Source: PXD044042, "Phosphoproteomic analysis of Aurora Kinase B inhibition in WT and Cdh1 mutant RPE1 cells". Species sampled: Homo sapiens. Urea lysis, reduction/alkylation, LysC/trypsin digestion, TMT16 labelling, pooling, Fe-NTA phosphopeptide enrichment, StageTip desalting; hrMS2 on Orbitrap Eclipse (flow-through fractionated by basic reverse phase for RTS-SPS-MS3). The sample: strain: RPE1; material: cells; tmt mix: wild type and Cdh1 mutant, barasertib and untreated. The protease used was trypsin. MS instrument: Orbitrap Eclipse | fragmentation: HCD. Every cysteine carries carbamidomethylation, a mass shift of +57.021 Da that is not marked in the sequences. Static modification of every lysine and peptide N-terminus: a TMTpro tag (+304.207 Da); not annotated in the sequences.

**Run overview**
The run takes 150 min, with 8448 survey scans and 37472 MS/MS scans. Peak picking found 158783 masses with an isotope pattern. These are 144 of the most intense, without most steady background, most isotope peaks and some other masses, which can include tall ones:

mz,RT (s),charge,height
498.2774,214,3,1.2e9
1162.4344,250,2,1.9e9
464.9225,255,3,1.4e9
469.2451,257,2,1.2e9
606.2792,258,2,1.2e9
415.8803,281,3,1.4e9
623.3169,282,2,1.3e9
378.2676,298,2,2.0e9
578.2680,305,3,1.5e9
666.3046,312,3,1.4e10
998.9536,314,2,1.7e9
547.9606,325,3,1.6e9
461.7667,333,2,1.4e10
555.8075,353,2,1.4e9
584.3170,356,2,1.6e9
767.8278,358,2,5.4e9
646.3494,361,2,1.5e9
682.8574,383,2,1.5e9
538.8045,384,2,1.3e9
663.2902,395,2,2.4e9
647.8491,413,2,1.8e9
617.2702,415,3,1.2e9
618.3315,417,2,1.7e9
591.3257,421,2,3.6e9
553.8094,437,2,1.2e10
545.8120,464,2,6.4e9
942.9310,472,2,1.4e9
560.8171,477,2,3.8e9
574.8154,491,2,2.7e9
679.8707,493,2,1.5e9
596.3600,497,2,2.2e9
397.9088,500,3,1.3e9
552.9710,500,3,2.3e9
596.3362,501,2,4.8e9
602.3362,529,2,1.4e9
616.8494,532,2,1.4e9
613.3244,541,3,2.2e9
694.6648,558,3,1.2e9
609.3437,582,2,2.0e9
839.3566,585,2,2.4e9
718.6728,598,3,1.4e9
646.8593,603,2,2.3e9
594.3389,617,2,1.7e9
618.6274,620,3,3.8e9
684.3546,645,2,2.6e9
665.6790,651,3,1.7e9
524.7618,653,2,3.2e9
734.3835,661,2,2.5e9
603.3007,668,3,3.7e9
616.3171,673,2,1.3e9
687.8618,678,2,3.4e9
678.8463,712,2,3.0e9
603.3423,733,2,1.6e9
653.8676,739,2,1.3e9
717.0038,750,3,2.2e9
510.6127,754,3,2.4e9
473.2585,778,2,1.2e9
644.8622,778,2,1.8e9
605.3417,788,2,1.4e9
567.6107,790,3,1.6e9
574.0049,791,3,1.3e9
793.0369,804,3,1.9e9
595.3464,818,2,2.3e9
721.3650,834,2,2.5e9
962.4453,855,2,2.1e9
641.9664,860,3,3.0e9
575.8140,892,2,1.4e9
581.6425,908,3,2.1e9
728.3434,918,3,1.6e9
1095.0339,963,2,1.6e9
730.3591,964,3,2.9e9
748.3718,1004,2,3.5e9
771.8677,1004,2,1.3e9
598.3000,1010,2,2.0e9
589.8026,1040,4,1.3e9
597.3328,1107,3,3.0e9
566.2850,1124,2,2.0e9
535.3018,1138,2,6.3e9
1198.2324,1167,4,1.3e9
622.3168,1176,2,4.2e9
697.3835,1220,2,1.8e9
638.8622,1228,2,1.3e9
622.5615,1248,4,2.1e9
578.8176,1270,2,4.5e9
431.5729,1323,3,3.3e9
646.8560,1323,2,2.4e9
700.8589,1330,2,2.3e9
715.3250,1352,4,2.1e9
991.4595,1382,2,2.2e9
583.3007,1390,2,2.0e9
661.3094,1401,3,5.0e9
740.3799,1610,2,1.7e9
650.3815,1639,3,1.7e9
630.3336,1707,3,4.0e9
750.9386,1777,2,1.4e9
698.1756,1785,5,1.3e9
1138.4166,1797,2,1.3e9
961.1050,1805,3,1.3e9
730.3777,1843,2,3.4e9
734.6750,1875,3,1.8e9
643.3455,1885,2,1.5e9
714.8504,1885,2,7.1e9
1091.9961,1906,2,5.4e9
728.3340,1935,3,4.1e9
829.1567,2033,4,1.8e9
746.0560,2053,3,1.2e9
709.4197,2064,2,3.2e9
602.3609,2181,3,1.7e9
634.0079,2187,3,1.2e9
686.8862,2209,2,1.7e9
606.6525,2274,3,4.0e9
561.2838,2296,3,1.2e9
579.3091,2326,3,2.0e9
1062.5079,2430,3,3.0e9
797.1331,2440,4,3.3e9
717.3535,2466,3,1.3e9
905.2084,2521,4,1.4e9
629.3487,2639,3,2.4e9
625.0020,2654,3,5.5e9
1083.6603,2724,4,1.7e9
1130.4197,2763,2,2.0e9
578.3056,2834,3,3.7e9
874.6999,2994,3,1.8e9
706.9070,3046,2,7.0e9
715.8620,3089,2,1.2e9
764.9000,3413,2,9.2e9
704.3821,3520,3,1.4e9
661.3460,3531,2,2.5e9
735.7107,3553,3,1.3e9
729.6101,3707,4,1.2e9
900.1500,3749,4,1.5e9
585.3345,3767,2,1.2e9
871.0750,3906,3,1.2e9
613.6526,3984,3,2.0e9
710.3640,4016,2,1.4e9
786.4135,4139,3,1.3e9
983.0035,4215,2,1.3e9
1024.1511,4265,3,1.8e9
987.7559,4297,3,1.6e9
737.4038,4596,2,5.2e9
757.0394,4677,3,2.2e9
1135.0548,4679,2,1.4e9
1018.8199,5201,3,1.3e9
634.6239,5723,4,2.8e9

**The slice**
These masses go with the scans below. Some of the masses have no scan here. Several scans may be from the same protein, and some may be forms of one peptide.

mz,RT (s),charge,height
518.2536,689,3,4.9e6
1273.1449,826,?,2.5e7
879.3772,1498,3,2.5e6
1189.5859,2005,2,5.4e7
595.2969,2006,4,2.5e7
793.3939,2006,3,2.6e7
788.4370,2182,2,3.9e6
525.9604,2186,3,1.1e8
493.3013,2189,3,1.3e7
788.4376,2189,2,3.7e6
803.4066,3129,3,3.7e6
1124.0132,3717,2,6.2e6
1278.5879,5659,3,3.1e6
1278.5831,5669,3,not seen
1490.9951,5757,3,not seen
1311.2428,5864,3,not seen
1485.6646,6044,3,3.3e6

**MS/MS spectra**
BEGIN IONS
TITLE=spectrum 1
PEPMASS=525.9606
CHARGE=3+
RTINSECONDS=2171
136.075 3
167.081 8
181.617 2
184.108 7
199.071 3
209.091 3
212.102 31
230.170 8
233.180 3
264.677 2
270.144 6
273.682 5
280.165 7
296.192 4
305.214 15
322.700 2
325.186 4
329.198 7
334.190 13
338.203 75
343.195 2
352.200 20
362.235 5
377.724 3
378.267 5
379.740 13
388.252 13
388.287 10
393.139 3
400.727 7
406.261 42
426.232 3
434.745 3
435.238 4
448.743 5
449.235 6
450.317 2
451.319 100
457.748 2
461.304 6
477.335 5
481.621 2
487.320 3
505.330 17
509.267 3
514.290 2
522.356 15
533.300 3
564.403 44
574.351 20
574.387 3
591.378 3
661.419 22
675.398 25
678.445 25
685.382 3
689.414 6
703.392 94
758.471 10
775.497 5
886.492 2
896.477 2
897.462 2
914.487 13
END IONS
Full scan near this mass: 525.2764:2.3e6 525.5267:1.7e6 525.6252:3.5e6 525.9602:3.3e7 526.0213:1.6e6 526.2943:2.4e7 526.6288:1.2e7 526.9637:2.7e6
Leading candidate: TVS[+79.9663]EPNLK (0.99)
Source protein: Histone deacetylase 7 (HDAC7, Q8WUI4)
Peak annotations: internal-PN-28 184.11, internal-PN 212.10, tag ion 305.21, internal-PNL 325.19, a1 378.27, y4-17^2+ 379.74, y4^2+ 388.25, b1 406.26, y1 451.32, a2 477.34, b2-18 487.32, b2 505.33, y2 564.40, b3-98 574.35, y3-17 661.42, y3 678.45, b4-98 703.39, y4-17 758.47, y4 775.50, b6-98 914.49

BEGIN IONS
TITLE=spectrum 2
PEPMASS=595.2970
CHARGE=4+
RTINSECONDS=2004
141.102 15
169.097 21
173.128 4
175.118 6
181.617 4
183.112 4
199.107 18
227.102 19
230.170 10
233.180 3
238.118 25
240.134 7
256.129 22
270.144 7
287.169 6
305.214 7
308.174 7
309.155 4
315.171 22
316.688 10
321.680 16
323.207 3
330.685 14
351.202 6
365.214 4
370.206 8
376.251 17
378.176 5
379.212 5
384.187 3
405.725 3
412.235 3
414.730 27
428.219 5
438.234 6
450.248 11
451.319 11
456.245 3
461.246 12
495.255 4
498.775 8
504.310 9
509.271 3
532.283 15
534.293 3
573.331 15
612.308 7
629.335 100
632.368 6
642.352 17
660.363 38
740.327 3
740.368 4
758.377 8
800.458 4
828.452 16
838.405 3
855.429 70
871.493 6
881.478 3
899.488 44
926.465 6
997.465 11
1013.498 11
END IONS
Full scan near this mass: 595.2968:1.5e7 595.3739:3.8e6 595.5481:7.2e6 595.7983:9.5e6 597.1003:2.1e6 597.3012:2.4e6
Leading candidate: AQS[+79.9663]SPAAPASLSAPEPASQAR (0.90) / AQSS[+79.9663]PAAPASLSAPEPASQAR (0.10)
Positional isomers that this scan does not fully resolve.
Source protein: Histone deacetylase 7 (HDAC7, Q8WUI4)
Peak annotations (top candidate): internal-PA-28 141.10, internal-PA 169.10, y1 175.12, internal-PE-28 199.11, internal-PE 227.10, internal-SPA-18 238.12, internal-PAA 240.13, internal-SPA 256.13, tag ion 305.21, y6^2+ 315.17, b1 376.25, internal-PASQ 384.19, y8^2+ 428.22, internal-PASLS 456.25, y4 461.25, internal-PAAPAS 495.26, b2 504.31, y5 532.28, b3-98 573.33, y6-17 612.31, y6 629.34, b4-98 660.36, b4-18 740.33, y7-18 740.37, y7 758.38, b6-98 828.45, y8-17 838.41, y8 855.43, b7-98 899.49, y9 926.47, b7 997.47, y10 1013.50

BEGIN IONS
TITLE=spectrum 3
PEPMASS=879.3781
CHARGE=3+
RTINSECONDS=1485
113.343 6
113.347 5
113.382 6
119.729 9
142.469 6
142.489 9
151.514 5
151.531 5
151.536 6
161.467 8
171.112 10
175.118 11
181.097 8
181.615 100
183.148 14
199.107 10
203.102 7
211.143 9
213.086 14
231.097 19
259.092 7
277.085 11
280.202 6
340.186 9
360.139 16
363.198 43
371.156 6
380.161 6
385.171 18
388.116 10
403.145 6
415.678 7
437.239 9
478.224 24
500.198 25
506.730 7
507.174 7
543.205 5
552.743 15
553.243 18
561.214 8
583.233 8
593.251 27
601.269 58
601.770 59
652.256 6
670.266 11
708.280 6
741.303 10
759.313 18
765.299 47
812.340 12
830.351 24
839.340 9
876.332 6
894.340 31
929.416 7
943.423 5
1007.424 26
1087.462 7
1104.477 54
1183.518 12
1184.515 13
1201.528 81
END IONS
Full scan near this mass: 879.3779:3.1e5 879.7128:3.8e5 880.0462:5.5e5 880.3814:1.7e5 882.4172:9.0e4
Leading candidate: DT[+79.9663]SAAVTEEM[+15.9949]PPLEGDDDTSR (0.80) / DTS[+79.9663]AAVTEEM[+15.9949]PPLEGDDDTSR (0.20)
Positional isomers that this scan does not fully resolve.
Source protein: Heat shock protein HSP 90-alpha (HSP90AA1, P07900) (or a close relative)
Peak annotations (top candidate): internal-AV 171.11, y1 175.12, internal-PL-28 183.15, internal-TE-28 203.10, internal-PL 211.14, internal-TE-18 213.09, internal-TE 231.10, internal-EE 259.09, internal-EM[+15.9949] 277.09, internal-PLE 340.19, internal-TEE 360.14, y3 363.20, internal-PPLE 437.24, y4 478.22, internal-TEEM[+15.9949] 507.17, y10^2+ 552.74, y10^2+ M+1 553.24, y5 593.25, y11^2+ 601.27, y11^2+ M+1 601.77, y6 708.28, y7 765.30, b5 830.35, y8-18 876.33, y8 894.34, y9 1007.42, y10 1104.48, y11-18 1183.52, y11-18 M+1 1184.52, y11 1201.53

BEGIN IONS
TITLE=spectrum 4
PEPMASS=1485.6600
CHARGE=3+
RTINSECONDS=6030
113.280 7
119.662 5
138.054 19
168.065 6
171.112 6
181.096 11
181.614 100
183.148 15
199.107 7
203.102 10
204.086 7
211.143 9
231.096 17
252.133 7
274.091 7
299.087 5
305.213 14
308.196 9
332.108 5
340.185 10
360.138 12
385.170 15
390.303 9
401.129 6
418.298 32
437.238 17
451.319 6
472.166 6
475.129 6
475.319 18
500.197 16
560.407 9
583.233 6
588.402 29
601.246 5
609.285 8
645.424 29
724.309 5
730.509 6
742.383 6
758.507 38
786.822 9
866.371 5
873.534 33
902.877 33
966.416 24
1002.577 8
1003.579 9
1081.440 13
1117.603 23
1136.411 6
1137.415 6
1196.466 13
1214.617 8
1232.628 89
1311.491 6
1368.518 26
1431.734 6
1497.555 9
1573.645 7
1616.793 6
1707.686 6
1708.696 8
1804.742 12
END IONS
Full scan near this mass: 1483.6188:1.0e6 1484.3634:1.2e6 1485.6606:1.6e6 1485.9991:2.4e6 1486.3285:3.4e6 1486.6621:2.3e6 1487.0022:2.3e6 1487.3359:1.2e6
Leading candidate: LGLGIDEDDPTADDTSAAVTEEMPPLEGDDDTSRMEEVD (0.90)
Source protein: Heat shock protein HSP 90-alpha (HSP90AA1, P07900)
Peak annotations: internal-GL 171.11, internal-PT-18 181.10, internal-PL-28 183.15, internal-PT 199.11, internal-TE-28 203.10, internal-PL 211.14, internal-TE 231.10, tag ion 305.21, internal-PPL 308.20, internal-DDT 332.11, internal-PLE 340.19, internal-TEE 360.14, internal-DPTA 385.17, a1 390.30, b1 418.30, internal-PPLE 437.24, internal-DEDD 475.13, b2 475.32, internal-PTADD 500.20, a3 560.41, b3 588.40, internal-PTADDT 601.25, internal-PPLEGD 609.29, b4 645.42, a5 730.51, b5 758.51, b6 873.53, y16^2+ 902.88, y8 966.42, b7 1002.58, b7 M+1 1003.58, y9 1081.44, b8 1117.60, y10 1196.47, b9-18 1214.62, b9 1232.63, y11 1311.49, y12 1368.52, y13 1497.56, b13 1616.79, y15 1707.69, y15 M+1 1708.70, y16 1804.74

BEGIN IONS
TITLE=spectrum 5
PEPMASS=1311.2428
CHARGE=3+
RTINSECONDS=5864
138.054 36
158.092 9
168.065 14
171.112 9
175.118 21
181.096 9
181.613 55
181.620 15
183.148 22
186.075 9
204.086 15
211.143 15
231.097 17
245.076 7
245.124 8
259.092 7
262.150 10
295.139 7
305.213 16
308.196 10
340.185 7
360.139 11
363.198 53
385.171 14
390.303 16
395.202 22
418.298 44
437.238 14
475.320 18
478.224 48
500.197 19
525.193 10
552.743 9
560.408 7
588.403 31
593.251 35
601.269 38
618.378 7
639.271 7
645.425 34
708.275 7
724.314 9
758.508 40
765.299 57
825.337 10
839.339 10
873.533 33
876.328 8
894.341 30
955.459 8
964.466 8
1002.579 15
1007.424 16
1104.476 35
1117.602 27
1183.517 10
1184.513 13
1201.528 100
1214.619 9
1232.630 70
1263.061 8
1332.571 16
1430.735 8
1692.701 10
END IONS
Leading candidate: LGLGIDEDDPTADDTS[+79.9663]AAVTEEMPPLEGDDDTSR (0.40) / LGLGIDEDDPTADDT[+79.9663]SAAVTEEMPPLEGDDDTSR (0.25) / LGLGIDEDDPTADDTSAAVT[+79.9663]EEMPPLEGDDDTSR (0.20) / LGLGIDEDDPT[+79.9663]ADDTSAAVTEEMPPLEGDDDTSR (0.10)
Positional isomers that this scan does not fully resolve.
Source protein: Heat shock protein HSP 90-alpha (HSP90AA1, P07900)
Peak annotations (top candidate): y1-17 158.09, internal-GL 171.11, y1 175.12, internal-PL-28 183.15, internal-PL 211.14, internal-TE 231.10, internal-DE 245.08, y2-17 245.12, internal-EE 259.09, y2 262.15, tag ion 305.21, internal-PPL 308.20, internal-PLE 340.19, internal-TEE 360.14, y3 363.20, internal-DPTA 385.17, a1 390.30, b1 418.30, internal-PPLE 437.24, b2 475.32, y4 478.22, internal-PTADD 500.20, y10^2+ 552.74, a3 560.41, b3 588.40, y5 593.25, y11^2+ 601.27, b4 645.43, y6 708.28, b5 758.51, y7 765.30, b6 873.53, y8-18 876.33, y8 894.34, b7 1002.58, y9 1007.42, y10 1104.48, b8 1117.60, y11-18 1183.52, y11-17 1184.51, y11 1201.53, b9-18 1214.62, b9 1232.63, y12 1332.57, b11 1430.74

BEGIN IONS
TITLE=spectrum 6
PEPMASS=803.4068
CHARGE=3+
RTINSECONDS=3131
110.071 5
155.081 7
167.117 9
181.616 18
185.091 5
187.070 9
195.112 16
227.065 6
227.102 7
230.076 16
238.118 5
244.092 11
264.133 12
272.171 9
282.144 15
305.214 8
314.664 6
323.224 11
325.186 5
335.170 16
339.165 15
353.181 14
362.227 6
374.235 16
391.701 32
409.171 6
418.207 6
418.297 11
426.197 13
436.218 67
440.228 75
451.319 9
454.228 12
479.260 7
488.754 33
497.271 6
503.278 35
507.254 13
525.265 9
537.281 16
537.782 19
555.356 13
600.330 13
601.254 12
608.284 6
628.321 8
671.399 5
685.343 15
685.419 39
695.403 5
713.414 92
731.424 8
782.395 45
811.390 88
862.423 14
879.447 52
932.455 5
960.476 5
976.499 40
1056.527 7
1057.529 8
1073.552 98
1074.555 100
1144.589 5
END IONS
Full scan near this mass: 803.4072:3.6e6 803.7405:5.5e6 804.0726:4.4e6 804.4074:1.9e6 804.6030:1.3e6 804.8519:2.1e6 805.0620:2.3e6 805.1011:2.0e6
Leading candidate: S[+79.9663]EPLPPSATAPPPPGPMQPR (0.99)
Source protein: Histone deacetylase 7 (HDAC7, Q8WUI4)
Peak annotations: internal-PG 155.08, internal-PP-28 167.12, internal-PS 185.09, internal-PP 195.11, internal-EP 227.10, internal-PPS-18 264.13, y2 272.17, internal-PPS 282.14, tag ion 305.21, y5^2+ 314.66, internal-PPSA 353.18, y7^2+ 391.70, y8^2+ 440.23, internal-PPSAT 454.23, y9^2+ 488.75, b2-98 503.28, internal-PPSATA 525.27, y10^2+ 537.28, y10^2+ M+1 537.78, b3-98 600.33, b2 601.25, internal-PPGPMQ 608.28, y5 628.32, y6 685.34, b4-98 713.41, y7 782.40, b4 811.39, y8-17 862.42, y8 879.45, y19-17^2+ 960.48, y9 976.50, y10-17 1056.53, y10-17 M+1 1057.53, y10 1073.55, y10 M+1 1074.56, y11 1144.59

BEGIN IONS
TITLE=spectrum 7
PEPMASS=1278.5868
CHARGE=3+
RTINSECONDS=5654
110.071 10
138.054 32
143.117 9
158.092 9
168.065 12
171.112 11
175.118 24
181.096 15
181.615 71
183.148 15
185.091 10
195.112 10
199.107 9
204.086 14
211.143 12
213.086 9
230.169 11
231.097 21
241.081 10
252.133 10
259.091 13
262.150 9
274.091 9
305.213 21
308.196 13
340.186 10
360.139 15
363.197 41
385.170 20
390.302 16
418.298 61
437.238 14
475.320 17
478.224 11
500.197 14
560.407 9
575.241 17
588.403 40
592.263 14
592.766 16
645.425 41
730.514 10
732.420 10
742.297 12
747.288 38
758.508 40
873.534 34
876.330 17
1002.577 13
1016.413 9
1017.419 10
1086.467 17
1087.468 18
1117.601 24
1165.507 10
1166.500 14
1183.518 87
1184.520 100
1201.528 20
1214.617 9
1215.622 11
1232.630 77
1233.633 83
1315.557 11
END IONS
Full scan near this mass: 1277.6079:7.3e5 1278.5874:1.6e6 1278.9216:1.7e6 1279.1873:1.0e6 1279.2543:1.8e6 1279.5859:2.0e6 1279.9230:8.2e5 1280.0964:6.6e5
Relative to scan 4, the neutral mass is about 621.22 Da lighter. Shared peaks include scan 4's b2, b3, b4, b5, b6, b7, b8 and b9. Moved by the same mass: that scan's y10 to 575.24 (y5 here), y12 to 747.29 (y7 here), y13 to 876.33 (y8 here), y15 to 1086.47 (y10 here), y16 to 1183.52 (y11 here).
Leading candidate: LGLGIDEDDPTADDTSAAVTEEMPPLEGDD[-18.0106]DTSR (0.80)
Source protein: Heat shock protein HSP 90-alpha (HSP90AA1, P07900), if the peptide is right
Peak annotations: internal-GL-28 143.12, y1-17 158.09, internal-GL 171.11, y1 175.12, internal-PT-18 181.10, internal-PL-28 183.15, internal-DP-28 185.09, internal-PP 195.11, internal-PT 199.11, internal-PL 211.14, internal-DP 213.09, internal-TE 231.10, internal-EE-18 241.08, internal-EE 259.09, y2 262.15, tag ion 305.21, internal-PPL 308.20, internal-PLE 340.19, internal-TEE 360.14, y3 363.20, internal-DPTA 385.17, a1 390.30, b1 418.30, internal-PPLE 437.24, b2 475.32, y4 478.22, internal-PTADD 500.20, a3 560.41, y5 575.24, b3 588.40, y11^2+ 592.26, y11^2+ M+1 592.77, b4 645.43, a5 730.51, y7 747.29, b5 758.51, b6 873.53, y8 876.33, b7 1002.58, y10 1086.47, y10 M+1 1087.47, b8 1117.60, y11-18 1165.51, y11-17 1166.50, y11 1183.52, y11 M+1 1184.52, b9-18 1214.62, b9-18 M+1 1215.62, b9 1232.63, b9 M+1 1233.63

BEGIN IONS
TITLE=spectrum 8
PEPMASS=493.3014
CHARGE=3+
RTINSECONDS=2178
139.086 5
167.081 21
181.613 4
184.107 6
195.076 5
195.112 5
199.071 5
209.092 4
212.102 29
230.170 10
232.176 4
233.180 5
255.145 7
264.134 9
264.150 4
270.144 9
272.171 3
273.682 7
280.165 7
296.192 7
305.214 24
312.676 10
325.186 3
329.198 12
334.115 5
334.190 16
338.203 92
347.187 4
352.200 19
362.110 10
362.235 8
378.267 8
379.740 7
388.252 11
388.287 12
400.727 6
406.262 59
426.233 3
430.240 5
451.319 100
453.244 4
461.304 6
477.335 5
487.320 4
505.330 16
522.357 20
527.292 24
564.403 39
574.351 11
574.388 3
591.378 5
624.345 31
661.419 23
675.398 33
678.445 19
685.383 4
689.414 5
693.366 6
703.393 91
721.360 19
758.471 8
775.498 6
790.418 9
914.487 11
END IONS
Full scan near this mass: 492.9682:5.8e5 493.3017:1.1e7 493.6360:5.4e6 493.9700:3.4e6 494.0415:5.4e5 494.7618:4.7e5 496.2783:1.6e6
Compared with scan 1, this peptide measures about 97.98 Da lighter. The peaks in common include scan 1's b1, b2, y1, y2, y3, y4 and y4^2+.
Leading candidate: TVS[-18.0106]EPNLK (0.85)
Source protein: Histone deacetylase 7 (HDAC7, Q8WUI4)
Peak annotations: internal-PN-28 184.11, internal-S[-18.0106]E 199.07, internal-PN 212.10, tag ion 305.21, internal-PNL 325.19, a1 378.27, y4-17^2+ 379.74, y4^2+ 388.25, b1 406.26, y1 451.32, a2 477.34, b2-18 487.32, b2 505.33, y2 564.40, b3 574.35, y3-17 661.42, a4 675.40, y3 678.45, b4-18 685.38, b4 703.39, y4-17 758.47, y4 775.50, b6 914.49

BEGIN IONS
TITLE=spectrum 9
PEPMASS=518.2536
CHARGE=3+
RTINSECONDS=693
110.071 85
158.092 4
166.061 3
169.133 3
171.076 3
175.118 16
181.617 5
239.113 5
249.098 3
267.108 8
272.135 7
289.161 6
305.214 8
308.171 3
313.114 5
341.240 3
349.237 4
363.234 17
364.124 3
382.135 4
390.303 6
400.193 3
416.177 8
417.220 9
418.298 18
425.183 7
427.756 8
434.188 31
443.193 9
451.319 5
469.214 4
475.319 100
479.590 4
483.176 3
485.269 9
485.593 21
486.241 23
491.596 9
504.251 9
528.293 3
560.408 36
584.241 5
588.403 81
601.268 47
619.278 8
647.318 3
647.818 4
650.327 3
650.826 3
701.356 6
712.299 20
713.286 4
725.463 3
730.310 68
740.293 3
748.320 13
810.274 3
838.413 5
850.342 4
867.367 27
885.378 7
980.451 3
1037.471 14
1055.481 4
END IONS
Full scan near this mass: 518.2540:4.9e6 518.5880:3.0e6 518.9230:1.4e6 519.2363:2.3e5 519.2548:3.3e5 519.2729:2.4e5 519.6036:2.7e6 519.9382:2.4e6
Leading candidate: LGIHEDS[+79.9663]QNR (0.99)
Source protein: Heat shock protein HSP 90-alpha (HSP90AA1, P07900)
Peak annotations: imm H 110.07, y1-17 158.09, y1 175.12, internal-HE-28 239.11, internal-HE-18 249.10, internal-HE 267.11, y2-17 272.14, y2 289.16, tag ion 305.21, internal-GIH 308.17, b4^2+ 363.23, internal-HED-18 364.12, internal-HED 382.14, a1 390.30, y3-17 400.19, y3 417.22, b1 418.30, b5^2+ 427.76, y7-98^2+ 434.19, b2 475.32, y7^2+ 483.18, b6^2+ 485.27, parent-98^3+ 485.59, y4-98 486.24, a3 560.41, b3 588.40, y5-98 601.27, b4 725.46, y6-98 730.31, y6-18 810.27, y7-98 867.37, y8-98 980.45, y9-98 1037.47

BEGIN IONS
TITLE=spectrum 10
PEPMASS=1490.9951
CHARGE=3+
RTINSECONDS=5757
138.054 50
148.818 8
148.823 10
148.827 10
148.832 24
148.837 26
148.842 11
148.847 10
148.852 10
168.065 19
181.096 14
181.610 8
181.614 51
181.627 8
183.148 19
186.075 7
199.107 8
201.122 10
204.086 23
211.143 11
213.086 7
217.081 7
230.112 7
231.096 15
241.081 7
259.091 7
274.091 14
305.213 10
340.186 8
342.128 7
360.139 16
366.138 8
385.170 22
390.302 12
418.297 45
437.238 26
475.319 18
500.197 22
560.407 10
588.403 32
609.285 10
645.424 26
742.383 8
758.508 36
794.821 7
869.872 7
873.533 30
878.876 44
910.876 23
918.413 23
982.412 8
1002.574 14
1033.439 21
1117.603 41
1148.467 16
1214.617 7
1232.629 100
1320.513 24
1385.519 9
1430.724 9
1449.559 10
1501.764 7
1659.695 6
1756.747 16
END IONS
Relative to scan 4, the neutral mass is about 16.01 Da heavier. Shared peaks include that scan's b2, b3, b4, b5, b6, b7, b8 and b9. Shifted by that mass, divided by the ion's charge: scan 4's y8 to 982.41, y16^2+ to 910.88.
Leading candidate: LGLGIDEDDPTADDTSAAVTEEMPPLEGDDDTSRM[+15.9949]EEVD (0.90)
Source protein: Heat shock protein HSP 90-alpha (HSP90AA1, P07900)
Peak annotations: internal-SAA 230.11, tag ion 305.21, internal-PLE 340.19, internal-TEE-18 342.13, internal-TEE 360.14, internal-DPTA 385.17, a1 390.30, b1 418.30, internal-PPLE 437.24, b2 475.32, internal-PTADD 500.20, a3 560.41, b3 588.40, internal-PPLEGD 609.29, b4 645.42, b5 758.51, b6 873.53, y16-64^2+ 878.88, y16^2+ 910.88, y8-64 918.41, y8 982.41, b7 1002.57, y9-64 1033.44, b8 1117.60, y10-64 1148.47, b9-18 1214.62, b9 1232.63, y12-64 1320.51, b11 1430.72, y13-64 1449.56, b12 1501.76, y15-64 1659.70, y16-64 1756.75

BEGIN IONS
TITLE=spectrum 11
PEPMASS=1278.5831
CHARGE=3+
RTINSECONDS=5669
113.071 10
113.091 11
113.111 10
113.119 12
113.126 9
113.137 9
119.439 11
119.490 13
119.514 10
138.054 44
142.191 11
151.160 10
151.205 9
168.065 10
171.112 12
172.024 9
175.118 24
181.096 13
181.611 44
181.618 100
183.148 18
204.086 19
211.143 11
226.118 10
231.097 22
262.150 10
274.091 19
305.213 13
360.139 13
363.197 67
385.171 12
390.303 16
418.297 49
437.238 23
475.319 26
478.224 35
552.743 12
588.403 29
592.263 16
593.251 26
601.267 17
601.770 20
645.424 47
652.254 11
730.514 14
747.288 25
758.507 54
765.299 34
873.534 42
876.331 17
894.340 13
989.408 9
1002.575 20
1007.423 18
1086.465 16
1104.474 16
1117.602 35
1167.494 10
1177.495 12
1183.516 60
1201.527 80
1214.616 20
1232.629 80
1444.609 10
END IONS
Leading candidate: no reliable match

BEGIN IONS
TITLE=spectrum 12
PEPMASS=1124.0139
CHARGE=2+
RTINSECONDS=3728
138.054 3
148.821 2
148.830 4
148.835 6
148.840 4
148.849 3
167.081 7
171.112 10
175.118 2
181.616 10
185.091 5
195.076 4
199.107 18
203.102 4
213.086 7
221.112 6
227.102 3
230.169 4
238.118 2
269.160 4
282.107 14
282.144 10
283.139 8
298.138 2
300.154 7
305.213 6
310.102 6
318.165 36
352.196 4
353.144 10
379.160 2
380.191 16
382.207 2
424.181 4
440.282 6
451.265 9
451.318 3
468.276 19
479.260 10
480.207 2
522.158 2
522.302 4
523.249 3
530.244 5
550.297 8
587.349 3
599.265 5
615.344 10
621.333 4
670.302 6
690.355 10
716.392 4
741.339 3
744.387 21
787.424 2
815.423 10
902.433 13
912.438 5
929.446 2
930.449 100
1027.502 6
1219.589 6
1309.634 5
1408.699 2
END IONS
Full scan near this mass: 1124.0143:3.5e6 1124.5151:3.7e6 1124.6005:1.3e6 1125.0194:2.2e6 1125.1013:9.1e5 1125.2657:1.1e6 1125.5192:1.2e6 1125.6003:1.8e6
Leading candidate: YFEADPPGQVAAS[+79.9663]PDPTT (0.99)
Source protein: 5-hydroxymethyl-dUMP N-hydrolase (DNPH1, O43598)
Peak annotations: internal-VA 171.11, internal-DP-28 185.09, internal-PT 199.11, y2-18 203.10, internal-DP 213.09, y2 221.11, internal-PGQ 283.14, y3-18 300.15, tag ion 305.21, y3 318.17, internal-PPGQ 380.19, internal-PGQV 382.21, a1 440.28, b1 468.28, internal-PPGQV 479.26, y5 530.24, internal-PPGQVA 550.30, a2 587.35, y6-98 599.27, b2 615.34, y7-98 670.30, a3 716.39, y8-98 741.34, b3 744.39, a4 787.42, b4 815.42, b5-18 912.44, b5 930.45, b6 1027.50, y13-98 1219.59, b9 1309.63, b10 1408.70

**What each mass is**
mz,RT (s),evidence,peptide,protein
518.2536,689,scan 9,LGIHEDS[+79.9663]QNR,HSP90AA1
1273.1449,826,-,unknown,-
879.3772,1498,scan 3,DT[+79.9663]SAAVTEEM[+15.9949]PPLEGDDDTSR (site uncertain),HSP90AA1 (or a close relative)
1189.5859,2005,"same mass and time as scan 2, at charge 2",AQS[+79.9663]SPAAPASLSAPEPASQAR (site uncertain),HDAC7
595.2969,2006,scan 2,AQS[+79.9663]SPAAPASLSAPEPASQAR (site uncertain),HDAC7
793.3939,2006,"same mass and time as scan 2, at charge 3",AQS[+79.9663]SPAAPASLSAPEPASQAR (site uncertain),HDAC7
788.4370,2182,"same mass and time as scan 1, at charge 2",TVS[+79.9663]EPNLK,HDAC7
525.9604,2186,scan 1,TVS[+79.9663]EPNLK,HDAC7
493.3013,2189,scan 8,TVS[-18.0106]EPNLK,HDAC7
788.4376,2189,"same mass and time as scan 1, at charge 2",TVS[+79.9663]EPNLK,HDAC7
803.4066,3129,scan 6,S[+79.9663]EPLPPSATAPPPPGPMQPR,HDAC7
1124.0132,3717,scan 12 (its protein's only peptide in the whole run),YFEADPPGQVAAS[+79.9663]PDPTT,DNPH1 (rests on one peptide)
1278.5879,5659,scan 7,LGLGIDEDDPTADDTSAAVTEEMPPLEGDD[-18.0106]DTSR (uncertain),"HSP90AA1, if the peptide is right"
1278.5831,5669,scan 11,unknown,-
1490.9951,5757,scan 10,LGLGIDEDDPTADDTSAAVTEEMPPLEGDDDTSRM[+15.9949]EEVD,HSP90AA1
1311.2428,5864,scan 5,LGLGIDEDDPTADDTS[+79.9663]AAVTEEMPPLEGDDDTSR (site uncertain),HSP90AA1
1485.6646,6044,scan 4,LGLGIDEDDPTADDTSAAVTEEMPPLEGDDDTSRMEEVD,HSP90AA1

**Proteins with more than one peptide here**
- Scans 1, 2, 6 and 8: 3 peptides of Histone deacetylase 7 (HDAC7, Q8WUI4). These scans cover residues 153-160, 358-377 and 484-504 of its 952 residues.
- Scans 3, 4, 5, 9 and 10: 4 peptides of Heat shock protein HSP 90-alpha (HSP90AA1, P07900). These scans cover residues 447-456 and 694-732 of its 732 residues. 1 of the peptides could also come from a close relative. Scan 7 may belong here too.